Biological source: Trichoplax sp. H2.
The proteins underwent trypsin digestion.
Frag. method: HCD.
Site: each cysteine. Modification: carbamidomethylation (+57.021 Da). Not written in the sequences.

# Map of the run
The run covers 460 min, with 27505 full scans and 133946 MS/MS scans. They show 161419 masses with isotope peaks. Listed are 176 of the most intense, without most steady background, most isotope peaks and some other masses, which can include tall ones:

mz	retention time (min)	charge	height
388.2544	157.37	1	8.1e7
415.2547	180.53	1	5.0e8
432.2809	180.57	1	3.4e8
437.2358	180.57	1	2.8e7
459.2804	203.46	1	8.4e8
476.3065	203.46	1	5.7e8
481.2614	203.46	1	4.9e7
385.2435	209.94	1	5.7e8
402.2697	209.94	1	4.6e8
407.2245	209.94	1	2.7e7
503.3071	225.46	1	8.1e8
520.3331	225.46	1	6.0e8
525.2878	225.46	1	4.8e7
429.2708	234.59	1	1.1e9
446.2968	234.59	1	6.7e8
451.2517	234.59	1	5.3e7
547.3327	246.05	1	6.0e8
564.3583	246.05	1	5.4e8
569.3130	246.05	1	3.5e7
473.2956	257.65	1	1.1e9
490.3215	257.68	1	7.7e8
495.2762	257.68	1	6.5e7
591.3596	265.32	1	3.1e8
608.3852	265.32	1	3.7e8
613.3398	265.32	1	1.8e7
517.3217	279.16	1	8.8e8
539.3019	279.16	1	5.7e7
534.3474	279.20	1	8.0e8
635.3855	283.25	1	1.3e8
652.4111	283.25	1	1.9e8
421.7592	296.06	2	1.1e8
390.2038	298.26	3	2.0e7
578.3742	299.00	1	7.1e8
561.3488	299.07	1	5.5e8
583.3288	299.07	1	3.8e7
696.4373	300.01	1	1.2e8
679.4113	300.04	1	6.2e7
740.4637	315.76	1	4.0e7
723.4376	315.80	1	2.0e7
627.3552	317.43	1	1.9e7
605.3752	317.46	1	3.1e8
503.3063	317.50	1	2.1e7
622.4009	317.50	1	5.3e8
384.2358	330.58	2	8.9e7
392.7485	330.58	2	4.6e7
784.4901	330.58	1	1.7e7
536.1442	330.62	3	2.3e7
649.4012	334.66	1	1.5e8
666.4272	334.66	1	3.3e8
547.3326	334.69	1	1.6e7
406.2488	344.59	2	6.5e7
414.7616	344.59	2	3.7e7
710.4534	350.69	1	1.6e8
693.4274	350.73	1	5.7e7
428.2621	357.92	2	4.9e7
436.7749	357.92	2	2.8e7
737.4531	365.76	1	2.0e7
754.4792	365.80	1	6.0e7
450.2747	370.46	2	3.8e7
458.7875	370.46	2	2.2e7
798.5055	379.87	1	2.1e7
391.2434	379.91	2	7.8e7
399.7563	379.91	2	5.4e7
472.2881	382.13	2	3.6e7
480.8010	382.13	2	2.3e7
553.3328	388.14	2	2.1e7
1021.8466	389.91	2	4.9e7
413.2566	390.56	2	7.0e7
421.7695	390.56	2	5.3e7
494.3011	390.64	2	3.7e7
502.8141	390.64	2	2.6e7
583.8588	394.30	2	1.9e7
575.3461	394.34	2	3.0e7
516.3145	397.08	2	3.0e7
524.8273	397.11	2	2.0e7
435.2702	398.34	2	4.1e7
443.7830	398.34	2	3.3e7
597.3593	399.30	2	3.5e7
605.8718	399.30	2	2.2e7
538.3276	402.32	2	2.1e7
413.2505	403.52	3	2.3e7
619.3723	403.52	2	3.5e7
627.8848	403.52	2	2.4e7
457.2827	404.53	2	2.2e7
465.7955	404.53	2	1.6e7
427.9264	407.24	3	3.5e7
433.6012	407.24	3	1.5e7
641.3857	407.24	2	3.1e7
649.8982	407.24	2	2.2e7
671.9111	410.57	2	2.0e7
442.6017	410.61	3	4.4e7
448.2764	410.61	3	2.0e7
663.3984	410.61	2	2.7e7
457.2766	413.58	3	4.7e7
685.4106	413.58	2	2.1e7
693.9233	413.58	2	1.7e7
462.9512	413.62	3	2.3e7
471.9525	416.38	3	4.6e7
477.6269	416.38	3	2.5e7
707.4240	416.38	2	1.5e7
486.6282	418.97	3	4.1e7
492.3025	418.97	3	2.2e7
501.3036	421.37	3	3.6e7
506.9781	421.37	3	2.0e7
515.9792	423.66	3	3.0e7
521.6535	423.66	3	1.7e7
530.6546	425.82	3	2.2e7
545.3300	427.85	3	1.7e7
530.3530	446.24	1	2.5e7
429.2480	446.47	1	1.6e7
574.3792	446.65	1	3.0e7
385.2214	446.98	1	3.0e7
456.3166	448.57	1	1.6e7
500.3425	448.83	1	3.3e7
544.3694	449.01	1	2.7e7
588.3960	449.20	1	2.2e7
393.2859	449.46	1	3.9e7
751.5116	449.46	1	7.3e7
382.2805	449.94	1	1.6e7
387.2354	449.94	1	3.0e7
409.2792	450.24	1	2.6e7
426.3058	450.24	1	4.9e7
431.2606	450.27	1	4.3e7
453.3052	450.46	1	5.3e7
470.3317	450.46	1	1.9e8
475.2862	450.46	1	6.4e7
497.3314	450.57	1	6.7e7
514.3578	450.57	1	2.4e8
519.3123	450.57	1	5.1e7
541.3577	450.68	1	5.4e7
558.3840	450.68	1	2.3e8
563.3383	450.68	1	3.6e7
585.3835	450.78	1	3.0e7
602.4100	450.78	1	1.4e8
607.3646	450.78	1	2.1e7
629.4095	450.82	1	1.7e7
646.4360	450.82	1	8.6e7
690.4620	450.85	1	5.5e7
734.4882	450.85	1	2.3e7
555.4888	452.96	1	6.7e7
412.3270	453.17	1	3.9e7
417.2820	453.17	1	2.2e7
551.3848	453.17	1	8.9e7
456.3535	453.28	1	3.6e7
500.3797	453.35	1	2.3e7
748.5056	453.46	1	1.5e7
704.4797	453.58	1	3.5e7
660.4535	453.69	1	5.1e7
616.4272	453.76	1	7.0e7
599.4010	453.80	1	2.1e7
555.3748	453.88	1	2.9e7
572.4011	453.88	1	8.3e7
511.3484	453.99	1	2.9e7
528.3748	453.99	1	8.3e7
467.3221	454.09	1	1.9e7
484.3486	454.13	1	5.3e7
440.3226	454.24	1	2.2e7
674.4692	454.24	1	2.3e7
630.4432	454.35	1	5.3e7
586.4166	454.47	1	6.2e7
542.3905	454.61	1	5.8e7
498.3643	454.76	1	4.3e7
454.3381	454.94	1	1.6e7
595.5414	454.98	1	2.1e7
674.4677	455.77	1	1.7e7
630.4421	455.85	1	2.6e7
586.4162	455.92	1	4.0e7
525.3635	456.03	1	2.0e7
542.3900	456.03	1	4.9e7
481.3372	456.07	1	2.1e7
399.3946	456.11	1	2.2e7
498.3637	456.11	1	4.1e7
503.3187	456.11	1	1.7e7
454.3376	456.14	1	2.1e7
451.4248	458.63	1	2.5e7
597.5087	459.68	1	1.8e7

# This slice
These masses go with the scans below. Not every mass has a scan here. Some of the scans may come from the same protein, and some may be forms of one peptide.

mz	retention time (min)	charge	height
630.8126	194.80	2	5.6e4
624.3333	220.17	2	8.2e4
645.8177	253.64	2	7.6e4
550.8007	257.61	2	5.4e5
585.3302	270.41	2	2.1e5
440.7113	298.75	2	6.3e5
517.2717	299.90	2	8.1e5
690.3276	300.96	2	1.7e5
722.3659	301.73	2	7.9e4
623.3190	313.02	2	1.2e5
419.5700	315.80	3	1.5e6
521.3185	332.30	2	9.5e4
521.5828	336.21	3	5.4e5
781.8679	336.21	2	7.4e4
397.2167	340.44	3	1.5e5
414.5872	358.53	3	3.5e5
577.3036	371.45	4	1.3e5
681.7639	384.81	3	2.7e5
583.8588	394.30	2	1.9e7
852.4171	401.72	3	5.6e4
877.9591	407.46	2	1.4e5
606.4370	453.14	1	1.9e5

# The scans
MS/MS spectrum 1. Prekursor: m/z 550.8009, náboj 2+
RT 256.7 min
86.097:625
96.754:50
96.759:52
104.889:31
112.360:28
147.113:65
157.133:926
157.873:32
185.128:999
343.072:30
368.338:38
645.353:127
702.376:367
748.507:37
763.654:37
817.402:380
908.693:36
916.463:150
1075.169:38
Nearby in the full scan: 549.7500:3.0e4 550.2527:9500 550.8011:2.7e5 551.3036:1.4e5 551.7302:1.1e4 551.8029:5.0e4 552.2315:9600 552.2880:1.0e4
Best match: ALVDGPSTNVK
Assignment confidence: 99%
From: Large ribosomal subunit protein eL14 (TRIADDRAFT_37572, B3RVP0, Trichoplax adhaerens)
Marked peaks:
* 86.10 = imm. L/I
* 147.11 = y1
* 157.13 = a2
* 185.13 = b2
* 645.35 = y6
* 702.38 = y7
* 817.40 = y8
* 916.46 = y9

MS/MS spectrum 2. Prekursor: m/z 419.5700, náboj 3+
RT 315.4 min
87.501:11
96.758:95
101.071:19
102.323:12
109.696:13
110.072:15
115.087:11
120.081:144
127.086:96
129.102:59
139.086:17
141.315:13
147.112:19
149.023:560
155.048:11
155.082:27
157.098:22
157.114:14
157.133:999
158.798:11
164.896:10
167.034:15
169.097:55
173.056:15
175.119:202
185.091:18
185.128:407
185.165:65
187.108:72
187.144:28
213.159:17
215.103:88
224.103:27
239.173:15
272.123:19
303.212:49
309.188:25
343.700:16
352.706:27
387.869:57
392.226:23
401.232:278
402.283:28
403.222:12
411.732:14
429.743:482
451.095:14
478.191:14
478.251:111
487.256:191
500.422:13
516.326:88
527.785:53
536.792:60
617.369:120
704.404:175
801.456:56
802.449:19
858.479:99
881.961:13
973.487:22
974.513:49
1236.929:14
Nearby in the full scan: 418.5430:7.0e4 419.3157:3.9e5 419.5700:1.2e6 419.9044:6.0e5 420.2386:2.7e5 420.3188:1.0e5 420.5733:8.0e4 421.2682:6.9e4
Against scan 1, the neutral mass is about 156.10 Da heavier. Shared peaks include scan 1's b2. Shifted by that mass: scan 1's y1 to 303.21 (y2 here), y6 to 801.46 (y7 here), y7 to 858.48 (y8 here).
Best match: ALVDGPSTNVKR
Assignment confidence: 99%
From: Large ribosomal subunit protein eL14 (TRIADDRAFT_37572, B3RVP0, Trichoplax adhaerens)
Marked peaks:
* 127.09 = internal GP-CO
* 155.08 = internal GP
* 157.10 = internal PS-CO
* 157.13 = a2
* 173.06 = internal DG
* 175.12 = y1
* 185.09 = internal PS
* 185.13 = b2
* 185.17 = internal LV-CO
* 187.11 = internal VD-CO
* 213.16 = internal LV
* 215.10 = internal VD
* 272.12 = internal VDG
* 303.21 = y2
* 309.19 = y5++
* 343.70 = y6-H2O++
* 352.71 = y6++
* 392.23 = y7-H2O++
* 401.23 = y7++
* 402.28 = y3
* 429.74 = y8++
* 478.25 = y9-H2O++
* 487.26 = y9++
* 516.33 = y4
* 527.79 = y10-H2O++
* 536.79 = y10++
* 617.37 = y5
* 704.40 = y6
* 801.46 = y7
* 858.48 = y8

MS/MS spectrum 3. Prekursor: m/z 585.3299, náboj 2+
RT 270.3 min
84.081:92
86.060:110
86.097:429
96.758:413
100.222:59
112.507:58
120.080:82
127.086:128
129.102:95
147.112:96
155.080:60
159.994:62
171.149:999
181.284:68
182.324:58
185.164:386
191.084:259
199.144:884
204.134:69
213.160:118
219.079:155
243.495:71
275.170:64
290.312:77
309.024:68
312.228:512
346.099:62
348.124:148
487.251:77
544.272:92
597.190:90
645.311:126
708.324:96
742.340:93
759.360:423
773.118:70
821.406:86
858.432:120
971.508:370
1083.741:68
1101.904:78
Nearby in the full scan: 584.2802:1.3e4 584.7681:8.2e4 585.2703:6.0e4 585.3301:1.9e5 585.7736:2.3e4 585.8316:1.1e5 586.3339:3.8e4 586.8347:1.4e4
Best match: VVLVNTGPDAGK
Assignment confidence: 99%
From: Large ribosomal subunit protein eL14 (TRIADDRAFT_37572, B3RVP0, Trichoplax adhaerens)
Marked peaks:
* 84.08 = imm. K-NH3
* 86.10 = imm. L/I
* 127.09 = internal GP-CO
* 129.10 = y1-H2O
* 147.11 = y1
* 155.08 = internal GP
* 171.15 = a2
* 185.16 = internal VL-CO
* 199.14 = b2
* 204.13 = y2
* 213.16 = internal VL
* 275.17 = y3
* 312.23 = b3
* 487.25 = y5
* 544.27 = y6
* 645.31 = y7
* 742.34 = y8-NH3
* 759.36 = y8
* 858.43 = y9
* 971.51 = y10

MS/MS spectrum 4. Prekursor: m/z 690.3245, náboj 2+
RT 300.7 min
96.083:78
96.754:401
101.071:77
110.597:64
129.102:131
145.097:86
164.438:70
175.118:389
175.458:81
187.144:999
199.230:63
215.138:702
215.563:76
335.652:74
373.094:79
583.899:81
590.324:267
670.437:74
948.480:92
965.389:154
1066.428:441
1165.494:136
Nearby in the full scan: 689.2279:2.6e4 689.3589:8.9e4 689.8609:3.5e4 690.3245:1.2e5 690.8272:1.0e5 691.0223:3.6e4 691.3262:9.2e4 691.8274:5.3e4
Best match: TIVTCLCDGGQR
Assignment confidence: 90%
From: Cysteine synthase 1 (TRIADDRAFT_50088, B3RT96, Trichoplax adhaerens)
Marked peaks:
* 101.07 = imm. Q
* 175.12 = y1
* 187.14 = a2
* 215.14 = b2
* 965.39 = y8
* 1066.43 = y9
* 1165.49 = y10

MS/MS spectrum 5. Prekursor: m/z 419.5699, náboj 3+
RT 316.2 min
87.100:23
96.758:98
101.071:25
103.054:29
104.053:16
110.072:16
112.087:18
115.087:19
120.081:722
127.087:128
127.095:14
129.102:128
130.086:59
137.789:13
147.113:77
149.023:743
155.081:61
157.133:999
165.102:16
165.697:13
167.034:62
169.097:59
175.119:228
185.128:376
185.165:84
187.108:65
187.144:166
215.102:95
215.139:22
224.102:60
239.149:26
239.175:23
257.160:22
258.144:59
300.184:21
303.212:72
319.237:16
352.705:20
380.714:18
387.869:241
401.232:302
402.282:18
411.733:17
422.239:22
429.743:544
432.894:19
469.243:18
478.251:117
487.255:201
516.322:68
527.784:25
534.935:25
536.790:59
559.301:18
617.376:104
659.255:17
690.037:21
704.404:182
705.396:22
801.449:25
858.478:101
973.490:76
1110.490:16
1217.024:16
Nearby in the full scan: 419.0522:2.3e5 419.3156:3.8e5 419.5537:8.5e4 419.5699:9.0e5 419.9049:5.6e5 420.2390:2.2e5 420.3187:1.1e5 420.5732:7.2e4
Same precursor as scan 2. Recurring here: that scan's y6, y6++, y7, y7++, y8, y8++, y9++ and y10++.
Best match: ALVDGPSTNVKR
Assignment confidence: 99%
From: Large ribosomal subunit protein eL14 (TRIADDRAFT_37572, B3RVP0, Trichoplax adhaerens)
Marked peaks:
* 112.09 = imm. R-NH3
* 127.09 = internal GP-CO
* 155.08 = internal GP
* 157.13 = a2
* 175.12 = y1
* 185.13 = b2
* 187.11 = internal VD-CO
* 215.10 = internal VD
* 300.18 = y5-H2O++
* 303.21 = y2
* 352.71 = y6++
* 401.23 = y7++
* 402.28 = y3
* 429.74 = y8++
* 478.25 = y9-H2O++
* 487.26 = y9++
* 516.32 = y4
* 527.78 = y10-H2O++
* 536.79 = y10++
* 617.38 = y5
* 704.40 = y6
* 801.45 = y7
* 858.48 = y8

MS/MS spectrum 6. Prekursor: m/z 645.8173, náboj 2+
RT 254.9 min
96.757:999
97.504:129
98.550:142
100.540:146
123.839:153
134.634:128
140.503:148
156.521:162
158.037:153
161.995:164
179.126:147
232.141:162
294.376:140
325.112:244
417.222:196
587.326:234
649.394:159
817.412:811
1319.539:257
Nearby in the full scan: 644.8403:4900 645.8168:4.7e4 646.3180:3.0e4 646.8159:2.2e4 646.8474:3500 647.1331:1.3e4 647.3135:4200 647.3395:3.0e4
Best match: EGSSITEGIGQGR
Assignment confidence: 90%
From: Cysteine synthase 1 (TRIADDRAFT_50088, B3RT96, Trichoplax adhaerens)
Marked peaks:
* 232.14 = y2
* 417.22 = y4
* 587.33 = y6
* 817.41 = y8

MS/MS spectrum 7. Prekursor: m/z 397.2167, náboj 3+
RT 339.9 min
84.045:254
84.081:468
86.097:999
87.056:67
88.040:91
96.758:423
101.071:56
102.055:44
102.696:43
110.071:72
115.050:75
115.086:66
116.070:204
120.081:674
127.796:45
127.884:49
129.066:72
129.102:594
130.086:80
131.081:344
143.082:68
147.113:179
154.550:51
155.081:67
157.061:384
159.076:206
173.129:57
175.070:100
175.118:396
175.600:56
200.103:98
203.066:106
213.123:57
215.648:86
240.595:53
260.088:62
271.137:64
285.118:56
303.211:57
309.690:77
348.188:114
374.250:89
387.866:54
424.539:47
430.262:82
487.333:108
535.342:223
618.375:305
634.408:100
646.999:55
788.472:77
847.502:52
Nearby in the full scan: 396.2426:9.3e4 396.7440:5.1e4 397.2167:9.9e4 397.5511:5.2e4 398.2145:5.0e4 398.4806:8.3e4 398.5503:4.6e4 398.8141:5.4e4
Best match: SDGAAAVMLAKR
Assignment confidence: 99%
From: Uncharacterized protein (TRIADDRAFT_37427, B3RT97, Trichoplax adhaerens)
Marked peaks:
* 84.08 = imm. K-NH3
* 86.10 = imm. L/I
* 88.04 = imm. D
* 175.07 = a2
* 175.12 = y1
* 200.10 = internal GAA
* 203.07 = b2
* 260.09 = b3
* 271.14 = internal GAAA
* 303.21 = y2
* 309.69 = y5++
* 374.25 = y3
* 430.26 = y8++
* 487.33 = y4
* 618.38 = y5
* 788.47 = y7

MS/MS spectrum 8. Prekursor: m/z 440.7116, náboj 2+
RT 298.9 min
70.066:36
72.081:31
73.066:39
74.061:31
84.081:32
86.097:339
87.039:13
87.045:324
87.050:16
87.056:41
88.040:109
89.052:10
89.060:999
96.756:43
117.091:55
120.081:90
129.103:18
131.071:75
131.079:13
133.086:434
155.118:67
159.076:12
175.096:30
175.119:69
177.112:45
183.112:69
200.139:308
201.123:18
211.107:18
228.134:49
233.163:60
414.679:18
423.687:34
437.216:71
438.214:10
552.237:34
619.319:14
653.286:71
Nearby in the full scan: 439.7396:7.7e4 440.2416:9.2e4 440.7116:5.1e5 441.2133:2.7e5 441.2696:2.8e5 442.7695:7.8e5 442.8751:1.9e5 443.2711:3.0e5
Best match: NLTDFDR
Assignment confidence: 50%
From: Large ribosomal subunit protein eL14 (TRIADDRAFT_37572, B3RVP0, Trichoplax adhaerens), if the peptide is right
Marked peaks:
* 74.06 = imm. T
* 86.10 = imm. L/I
* 87.06 = a1
* 88.04 = imm. D
* 120.08 = imm. F
* 175.12 = y1
* 200.14 = a2
* 211.11 = b2-NH3
* 228.13 = b2
* 437.22 = y3
* 552.24 = y4
* 653.29 = y5

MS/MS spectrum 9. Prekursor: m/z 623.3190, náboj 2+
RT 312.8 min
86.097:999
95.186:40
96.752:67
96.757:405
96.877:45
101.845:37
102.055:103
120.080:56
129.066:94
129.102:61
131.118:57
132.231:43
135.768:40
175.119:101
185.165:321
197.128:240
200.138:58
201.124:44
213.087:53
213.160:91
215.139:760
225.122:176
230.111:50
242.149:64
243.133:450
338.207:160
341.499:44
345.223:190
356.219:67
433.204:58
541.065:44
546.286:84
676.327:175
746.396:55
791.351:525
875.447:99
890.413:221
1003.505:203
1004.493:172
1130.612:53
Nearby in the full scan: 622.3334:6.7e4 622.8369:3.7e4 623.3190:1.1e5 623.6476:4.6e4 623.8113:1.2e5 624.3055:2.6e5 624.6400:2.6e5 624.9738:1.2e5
Best match: EILVDTDDGIR
Assignment confidence: 99%
From: Uncharacterized protein (TRIADDRAFT_37427, B3RT97, Trichoplax adhaerens)
Marked peaks:
* 86.10 = imm. L/I
* 102.06 = a1
* 175.12 = y1
* 185.17 = internal LV-CO
* 213.16 = internal LV
* 215.14 = a2
* 225.12 = b2-H2O
* 243.13 = b2
* 338.21 = b3-H2O
* 345.22 = y3
* 356.22 = b3
* 676.33 = y6
* 791.35 = y7
* 890.41 = y8
* 1003.51 = y9

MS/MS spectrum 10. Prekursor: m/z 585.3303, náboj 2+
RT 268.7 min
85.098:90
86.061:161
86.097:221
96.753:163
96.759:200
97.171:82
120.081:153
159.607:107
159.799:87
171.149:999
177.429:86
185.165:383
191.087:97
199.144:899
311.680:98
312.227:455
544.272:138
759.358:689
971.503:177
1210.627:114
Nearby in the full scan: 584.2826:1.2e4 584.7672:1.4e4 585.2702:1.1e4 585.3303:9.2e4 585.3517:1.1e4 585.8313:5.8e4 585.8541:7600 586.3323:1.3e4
Same precursor as scan 3, but 2 min earlier. Shared peaks include that scan's b2, b3, y6, y8 and y10.
Best match: VVLVNTGPDAGK
Assignment confidence: 90%
From: Large ribosomal subunit protein eL14 (TRIADDRAFT_37572, B3RVP0, Trichoplax adhaerens)
Marked peaks:
* 86.10 = imm. L/I
* 171.15 = a2
* 199.14 = b2
* 312.23 = b3
* 544.27 = y6
* 759.36 = y8
* 971.50 = y10

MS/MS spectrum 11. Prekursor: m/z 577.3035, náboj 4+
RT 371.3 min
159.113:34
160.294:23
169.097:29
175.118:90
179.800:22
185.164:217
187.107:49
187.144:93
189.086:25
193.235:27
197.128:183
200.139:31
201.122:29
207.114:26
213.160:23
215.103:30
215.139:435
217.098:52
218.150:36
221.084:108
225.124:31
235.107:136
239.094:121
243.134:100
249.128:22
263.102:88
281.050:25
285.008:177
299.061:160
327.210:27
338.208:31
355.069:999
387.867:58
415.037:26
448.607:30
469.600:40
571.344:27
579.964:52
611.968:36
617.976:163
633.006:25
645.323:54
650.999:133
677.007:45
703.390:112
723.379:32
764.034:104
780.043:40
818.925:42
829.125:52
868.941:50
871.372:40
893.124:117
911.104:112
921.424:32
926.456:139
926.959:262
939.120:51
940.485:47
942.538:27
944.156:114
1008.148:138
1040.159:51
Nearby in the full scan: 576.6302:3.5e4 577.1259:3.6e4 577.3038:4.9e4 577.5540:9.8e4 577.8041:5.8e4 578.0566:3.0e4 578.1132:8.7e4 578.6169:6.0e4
Best match: EILVDTDDGIRKGTTMETLAK
Assignment confidence: 90%
From: Uncharacterized protein (TRIADDRAFT_37427, B3RT97, Trichoplax adhaerens)
Marked peaks:
* 200.14 = y2-H2O
* 201.12 = y2-NH3
* 215.14 = a2
* 218.15 = y2
* 225.12 = b2-H2O
* 243.13 = b2
* 338.21 = b3-H2O
* 617.98 = y17+++
* 651.00 = y18+++
* 703.39 = y13++
* 868.94 = y16++
* 926.46 = y17++
* 926.96 = y17++ isotope

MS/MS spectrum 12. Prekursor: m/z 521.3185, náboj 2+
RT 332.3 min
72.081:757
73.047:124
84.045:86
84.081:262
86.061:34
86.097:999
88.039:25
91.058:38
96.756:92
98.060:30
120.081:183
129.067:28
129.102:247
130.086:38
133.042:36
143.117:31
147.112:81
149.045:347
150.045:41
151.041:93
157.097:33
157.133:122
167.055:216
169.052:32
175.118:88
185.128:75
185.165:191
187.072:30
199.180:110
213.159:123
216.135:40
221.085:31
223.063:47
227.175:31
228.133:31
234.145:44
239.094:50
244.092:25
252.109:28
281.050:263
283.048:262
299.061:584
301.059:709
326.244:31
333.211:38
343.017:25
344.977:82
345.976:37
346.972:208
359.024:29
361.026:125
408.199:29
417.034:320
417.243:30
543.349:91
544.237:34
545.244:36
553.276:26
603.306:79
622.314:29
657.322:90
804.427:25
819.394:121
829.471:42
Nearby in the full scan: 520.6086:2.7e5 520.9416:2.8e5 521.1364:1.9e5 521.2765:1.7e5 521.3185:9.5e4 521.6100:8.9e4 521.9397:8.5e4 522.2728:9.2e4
Best match: IVLLGEGGVGK
Assignment confidence: 98%
From: small monomeric GTPase (TRIADDRAFT_30838, B3S851, Trichoplax adhaerens)
Marked peaks:
* 72.08 = imm. V
* 84.05 = imm. E-H2O
* 84.08 = imm. K-NH3
* 86.10 = imm. L/I
* 129.10 = y1-H2O
* 130.09 = y1-NH3
* 147.11 = y1
* 185.17 = a2
* 213.16 = b2
* 244.09 = internal GEG
* 326.24 = b3
* 417.24 = y5
* 603.31 = y7
* 829.47 = y9
Looks chimeric with: NKDGEIVCTPIVSK, charge 3, m/z 520.61; its peaks: y2 234.15, y3 333.21, y5 543.35, b5 544.24, y7 804.43

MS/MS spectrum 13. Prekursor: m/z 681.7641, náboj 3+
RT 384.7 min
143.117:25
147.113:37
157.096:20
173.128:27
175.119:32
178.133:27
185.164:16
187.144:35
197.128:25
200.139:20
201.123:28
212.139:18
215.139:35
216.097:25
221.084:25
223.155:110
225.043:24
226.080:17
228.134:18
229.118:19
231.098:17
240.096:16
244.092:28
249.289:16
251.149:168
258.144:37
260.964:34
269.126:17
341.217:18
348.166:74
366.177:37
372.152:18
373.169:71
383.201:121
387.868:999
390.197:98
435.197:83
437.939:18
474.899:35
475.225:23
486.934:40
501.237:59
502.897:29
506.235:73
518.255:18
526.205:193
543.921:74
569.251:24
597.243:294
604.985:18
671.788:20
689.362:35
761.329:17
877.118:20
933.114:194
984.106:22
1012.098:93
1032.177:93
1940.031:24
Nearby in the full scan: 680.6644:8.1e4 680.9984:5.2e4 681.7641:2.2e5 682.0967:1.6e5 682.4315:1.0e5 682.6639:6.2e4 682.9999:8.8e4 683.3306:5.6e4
Best match: no peptide assigned

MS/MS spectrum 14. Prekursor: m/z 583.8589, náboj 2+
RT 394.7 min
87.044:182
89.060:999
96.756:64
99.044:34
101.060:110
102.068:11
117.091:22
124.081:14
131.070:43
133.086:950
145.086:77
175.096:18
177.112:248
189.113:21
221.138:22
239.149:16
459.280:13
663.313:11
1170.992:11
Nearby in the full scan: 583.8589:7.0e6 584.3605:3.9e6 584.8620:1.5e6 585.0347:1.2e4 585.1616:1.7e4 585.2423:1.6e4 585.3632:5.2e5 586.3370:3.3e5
Best match: none found

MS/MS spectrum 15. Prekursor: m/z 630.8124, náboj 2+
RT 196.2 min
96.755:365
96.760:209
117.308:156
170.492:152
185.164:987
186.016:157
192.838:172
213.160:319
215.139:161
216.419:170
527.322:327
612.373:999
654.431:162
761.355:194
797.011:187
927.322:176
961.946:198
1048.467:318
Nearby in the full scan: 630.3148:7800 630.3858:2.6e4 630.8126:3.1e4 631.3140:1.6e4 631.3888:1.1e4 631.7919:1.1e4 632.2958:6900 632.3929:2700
Best match: VISAEGEQNASR
Assignment confidence: 60%
From: Band 7 domain-containing protein (TRIADDRAFT_36941, B3RKV9, Trichoplax adhaerens), if the peptide is right
Marked peaks:
* 185.16 = a2
* 213.16 = b2
* 761.36 = y7
* 1048.47 = y10

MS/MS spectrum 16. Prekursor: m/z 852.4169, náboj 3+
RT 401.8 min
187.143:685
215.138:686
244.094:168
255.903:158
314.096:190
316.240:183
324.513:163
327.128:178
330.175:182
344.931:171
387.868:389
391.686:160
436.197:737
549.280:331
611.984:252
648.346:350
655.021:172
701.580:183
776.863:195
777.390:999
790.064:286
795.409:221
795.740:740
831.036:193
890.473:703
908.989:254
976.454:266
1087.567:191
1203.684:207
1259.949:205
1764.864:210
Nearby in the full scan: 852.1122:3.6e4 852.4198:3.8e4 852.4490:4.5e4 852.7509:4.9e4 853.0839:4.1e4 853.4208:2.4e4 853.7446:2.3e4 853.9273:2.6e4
Best match: LLHDAMDGPGTDESLLLEVLCTR
Assignment confidence: 90%
From: Annexin (TRIADDRAFT_53595, B3RPM7, Trichoplax adhaerens)
Marked peaks:
* 327.13 = internal DGPG
* 436.20 = y3
* 549.28 = y4
* 648.35 = y5
* 777.39 = y6
* 890.47 = y7
* 1203.68 = y10

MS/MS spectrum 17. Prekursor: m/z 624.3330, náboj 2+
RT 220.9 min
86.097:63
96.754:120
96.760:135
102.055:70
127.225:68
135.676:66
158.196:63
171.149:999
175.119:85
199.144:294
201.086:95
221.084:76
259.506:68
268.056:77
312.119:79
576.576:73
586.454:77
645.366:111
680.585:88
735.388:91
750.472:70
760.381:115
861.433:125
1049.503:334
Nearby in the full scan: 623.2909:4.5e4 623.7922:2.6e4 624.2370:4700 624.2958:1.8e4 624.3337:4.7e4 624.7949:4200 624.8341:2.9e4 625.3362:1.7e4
Best match: VVSTTDGQTLAR
Assignment confidence: 90%
From: small monomeric GTPase (TRIADDRAFT_30838, B3S851, Trichoplax adhaerens)
Marked peaks:
* 86.10 = imm. L/I
* 171.15 = a2
* 175.12 = y1
* 199.14 = b2
* 645.37 = y6
* 760.38 = y7
* 861.43 = y8
* 1049.50 = y10

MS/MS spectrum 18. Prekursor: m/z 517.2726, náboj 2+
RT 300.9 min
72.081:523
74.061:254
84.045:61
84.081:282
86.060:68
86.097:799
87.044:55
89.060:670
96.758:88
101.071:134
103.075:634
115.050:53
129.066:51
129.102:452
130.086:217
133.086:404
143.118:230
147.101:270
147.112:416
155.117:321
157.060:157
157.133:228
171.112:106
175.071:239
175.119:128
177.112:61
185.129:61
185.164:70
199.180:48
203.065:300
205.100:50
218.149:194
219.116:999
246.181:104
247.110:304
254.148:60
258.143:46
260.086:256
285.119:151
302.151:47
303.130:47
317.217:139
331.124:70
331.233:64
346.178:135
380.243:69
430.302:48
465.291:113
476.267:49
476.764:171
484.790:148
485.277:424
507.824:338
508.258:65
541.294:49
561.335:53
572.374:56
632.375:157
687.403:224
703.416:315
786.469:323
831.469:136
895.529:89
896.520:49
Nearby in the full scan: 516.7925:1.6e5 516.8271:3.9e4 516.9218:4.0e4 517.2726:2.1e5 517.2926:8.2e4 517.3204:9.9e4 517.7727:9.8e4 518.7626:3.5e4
Against scan 7, the neutral mass is about 156.10 Da lighter. The peaks in common include that scan's b2 and b3. Moved by the same mass: scan 7's y2 to 147.11 (y1 here), y3 to 218.15 (y2 here), y4 to 331.23 (y3 here), y7 to 632.38 (y6 here).
Best match: SDGAAAVMLAK
Assignment confidence: 99%
From: Uncharacterized protein (TRIADDRAFT_37427, B3RT97, Trichoplax adhaerens)
Marked peaks:
* 72.08 = imm. V
* 84.08 = imm. K-NH3
* 86.10 = imm. L/I
* 129.10 = y1-H2O
* 130.09 = y1-NH3
* 147.11 = y1
* 175.07 = a2
* 203.07 = b2
* 218.15 = y2
* 260.09 = b3
* 302.15 = internal AVM
* 303.13 = a4
* 331.12 = b4
* 331.23 = y3
* 508.26 = precursor-H2O++
* 561.34 = y5
* 632.38 = y6
* 703.42 = y7
* 831.47 = y9
Looks chimeric with: M[+15.9949]VVDAALAVK, charge 2, m/z 516.79; its peaks: y2 246.18, b2 247.11, y3 317.22, b3 346.18, y4 430.30, y6 572.37, y7 687.40, y8 786.47

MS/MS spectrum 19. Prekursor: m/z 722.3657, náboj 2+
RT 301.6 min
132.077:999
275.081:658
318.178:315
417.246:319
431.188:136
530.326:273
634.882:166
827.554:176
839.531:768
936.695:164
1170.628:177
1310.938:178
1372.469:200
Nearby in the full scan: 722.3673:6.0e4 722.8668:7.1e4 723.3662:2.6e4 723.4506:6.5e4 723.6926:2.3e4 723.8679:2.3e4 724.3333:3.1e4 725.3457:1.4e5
Best match: NCNDTPIVIVGNK
Assignment confidence: 90%
From: small monomeric GTPase (TRIADDRAFT_30838, B3S851, Trichoplax adhaerens)
Marked peaks:
* 275.08 = b2
* 318.18 = y3
* 417.25 = y4
* 530.33 = y5
* 839.53 = y8

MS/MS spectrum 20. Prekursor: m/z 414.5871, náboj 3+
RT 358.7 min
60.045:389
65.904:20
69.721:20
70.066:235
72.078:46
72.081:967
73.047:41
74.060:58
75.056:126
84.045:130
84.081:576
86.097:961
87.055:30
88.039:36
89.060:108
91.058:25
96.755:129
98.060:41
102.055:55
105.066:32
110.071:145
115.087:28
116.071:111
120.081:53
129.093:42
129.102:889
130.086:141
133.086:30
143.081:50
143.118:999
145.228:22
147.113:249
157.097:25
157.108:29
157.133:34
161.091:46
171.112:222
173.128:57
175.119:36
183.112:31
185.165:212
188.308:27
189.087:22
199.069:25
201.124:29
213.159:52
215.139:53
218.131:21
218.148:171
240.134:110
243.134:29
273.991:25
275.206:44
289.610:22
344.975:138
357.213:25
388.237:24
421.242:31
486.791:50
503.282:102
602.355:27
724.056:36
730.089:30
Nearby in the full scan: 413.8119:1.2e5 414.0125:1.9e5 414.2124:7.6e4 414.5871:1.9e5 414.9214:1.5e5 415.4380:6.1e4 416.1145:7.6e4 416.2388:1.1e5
Best match: GIVLEKVGVEAK
Assignment confidence: 60%
From: Small ribosomal subunit protein uS12 (TRIADDRAFT_63082, B3RI96, Trichoplax adhaerens), if the peptide is right
Marked peaks:
* 72.08 = imm. V
* 74.06 = y1++
* 84.05 = imm. E-H2O
* 84.08 = imm. K-NH3
* 86.10 = imm. L/I
* 102.06 = imm. E
* 129.10 = y1-H2O
* 130.09 = y1-NH3
* 143.12 = a2
* 147.11 = y1
* 157.10 = internal VG
* 171.11 = b2
* 185.17 = internal IV-CO
* 201.12 = y2-NH3
* 213.16 = internal IV
* 215.14 = internal LE-CO
* 218.15 = y2
* 243.13 = internal LE
* 357.21 = y7-NH3++
* 421.24 = y8-H2O++
* 486.79 = y9++
* 503.28 = y5
* 602.36 = y6

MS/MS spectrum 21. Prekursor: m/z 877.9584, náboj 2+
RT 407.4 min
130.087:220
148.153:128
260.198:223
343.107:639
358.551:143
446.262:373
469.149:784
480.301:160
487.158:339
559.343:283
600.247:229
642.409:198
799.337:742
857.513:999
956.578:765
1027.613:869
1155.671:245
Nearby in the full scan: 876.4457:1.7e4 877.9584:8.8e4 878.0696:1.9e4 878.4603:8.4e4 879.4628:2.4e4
Best match: [-17.0265]-QCASGLQAVANIIGEIK
Assignment confidence: 99%
From: Uncharacterized protein (TRIADDRAFT_37427, B3RT97, Trichoplax adhaerens)
Marked peaks:
* 130.09 = y1-NH3
* 260.20 = y2
* 343.11 = b3
* 446.26 = y4
* 469.15 = b5-H2O
* 487.16 = b5
* 559.34 = y5
* 600.25 = b6
* 799.34 = b8
* 857.51 = y8
* 956.58 = y9
* 1027.61 = y10
* 1155.67 = y11

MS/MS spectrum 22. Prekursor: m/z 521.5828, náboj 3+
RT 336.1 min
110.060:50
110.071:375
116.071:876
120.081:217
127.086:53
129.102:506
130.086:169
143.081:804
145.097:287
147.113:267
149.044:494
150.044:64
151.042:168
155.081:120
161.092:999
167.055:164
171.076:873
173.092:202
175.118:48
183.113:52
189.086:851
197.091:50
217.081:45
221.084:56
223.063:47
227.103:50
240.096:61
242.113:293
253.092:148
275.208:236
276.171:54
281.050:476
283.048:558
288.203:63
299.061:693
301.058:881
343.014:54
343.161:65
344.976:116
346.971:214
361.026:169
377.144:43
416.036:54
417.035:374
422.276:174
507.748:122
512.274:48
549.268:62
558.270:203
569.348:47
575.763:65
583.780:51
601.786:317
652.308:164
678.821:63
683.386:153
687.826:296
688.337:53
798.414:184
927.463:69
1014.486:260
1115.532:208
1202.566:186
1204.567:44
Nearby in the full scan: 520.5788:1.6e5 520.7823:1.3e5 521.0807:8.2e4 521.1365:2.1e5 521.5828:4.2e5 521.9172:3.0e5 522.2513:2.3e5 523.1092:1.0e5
Best match: STATSTSEDNFFKK
Assignment confidence: 99%
From: Uncharacterized protein (TRIADDRAFT_63107, B3RU87, Trichoplax adhaerens)
Marked peaks:
* 120.08 = imm. F
* 129.10 = y1-H2O
* 130.09 = y1-NH3
* 145.10 = internal TA-CO
* 147.11 = y1
* 155.08 = internal TA-H2O
* 161.09 = a2
* 171.08 = b2-H2O
* 173.09 = internal TA
* 189.09 = b2
* 217.08 = internal SE
* 242.11 = b3-H2O
* 275.21 = y2
* 276.17 = internal FK
* 343.16 = b4-H2O
* 377.14 = internal DNF
* 422.28 = y3
* 507.75 = y8++
* 549.27 = y9-H2O++
* 558.27 = y9++
* 569.35 = y4
* 601.79 = y10++
* 652.31 = y11++
* 678.82 = y12-H2O++
* 683.39 = y5
* 687.83 = y12++
* 798.41 = y6
* 927.46 = y7
* 1014.49 = y8
* 1115.53 = y9
* 1202.57 = y10

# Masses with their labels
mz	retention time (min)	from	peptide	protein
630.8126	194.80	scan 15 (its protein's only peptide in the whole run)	VISAEGEQNASR (uncertain)	Band 7 domain-containing protein (B3RKV9), if the peptide is right (rests on one peptide)
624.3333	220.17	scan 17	VVSTTDGQTLAR	small monomeric GTPase (B3S851)
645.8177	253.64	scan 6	EGSSITEGIGQGR	Cysteine synthase 1 (B3RT96)
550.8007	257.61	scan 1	ALVDGPSTNVK	Large ribosomal subunit protein eL14 (B3RVP0)
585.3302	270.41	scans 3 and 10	VVLVNTGPDAGK	Large ribosomal subunit protein eL14 (B3RVP0)
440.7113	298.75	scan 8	NLTDFDR (only a guess)	Large ribosomal subunit protein eL14 (B3RVP0), if the peptide is right
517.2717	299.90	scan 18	SDGAAAVMLAK	Uncharacterized protein (B3RT97)
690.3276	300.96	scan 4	TIVTCLCDGGQR	Cysteine synthase 1 (B3RT96)
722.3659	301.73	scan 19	NCNDTPIVIVGNK	small monomeric GTPase (B3S851)
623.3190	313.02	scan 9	EILVDTDDGIR	Uncharacterized protein (B3RT97)
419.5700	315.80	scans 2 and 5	ALVDGPSTNVKR	Large ribosomal subunit protein eL14 (B3RVP0)
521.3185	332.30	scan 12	IVLLGEGGVGK	small monomeric GTPase (B3S851)
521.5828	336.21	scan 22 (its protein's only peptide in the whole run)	STATSTSEDNFFKK	Uncharacterized protein (B3RU87) (rests on one peptide)
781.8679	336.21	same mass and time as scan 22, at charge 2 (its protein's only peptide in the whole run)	STATSTSEDNFFKK	Uncharacterized protein (B3RU87) (rests on one peptide)
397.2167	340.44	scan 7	SDGAAAVMLAKR	Uncharacterized protein (B3RT97)
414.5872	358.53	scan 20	GIVLEKVGVEAK (uncertain)	Small ribosomal subunit protein uS12 (B3RI96), if the peptide is right
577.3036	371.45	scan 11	EILVDTDDGIRKGTTMETLAK	Uncharacterized protein (B3RT97)
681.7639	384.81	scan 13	unlabelled	-
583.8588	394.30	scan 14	probably a PEG-type polymer or detergent, in a series with steps of C2H4O	-
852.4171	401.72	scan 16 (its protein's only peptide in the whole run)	LLHDAMDGPGTDESLLLEVLCTR	Annexin (B3RPM7) (rests on one peptide)
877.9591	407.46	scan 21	[-17.0265]-QCASGLQAVANIIGEIK	Uncharacterized protein (B3RT97)
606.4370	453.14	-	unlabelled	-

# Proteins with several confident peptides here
- Scans 1, 2, 3, 5 and 10: 3 peptides of Large ribosomal subunit protein eL14 (TRIADDRAFT_37572, B3RVP0, Trichoplax adhaerens). These scans cover residues 12-23 and 36-47 of its 137 residues. Scan 8 may belong here too.
- Scans 4 and 6: 2 peptides of Cysteine synthase 1 (TRIADDRAFT_50088, B3RT96, Trichoplax adhaerens). These scans cover residues 215-227 and 286-297 of its 326 residues.
- Scans 7, 9, 11, 18 and 21: 5 peptides of Uncharacterized protein (TRIADDRAFT_37427, B3RT97, Trichoplax adhaerens). These scans cover residues 125-141, 243-263 and 283-294 of its 433 residues.
- Scans 12, 17 and 19: 3 peptides of small monomeric GTPase (TRIADDRAFT_30838, B3S851, Trichoplax adhaerens). These scans cover residues 17-27, 116-128 and 136-147 of its 207 residues.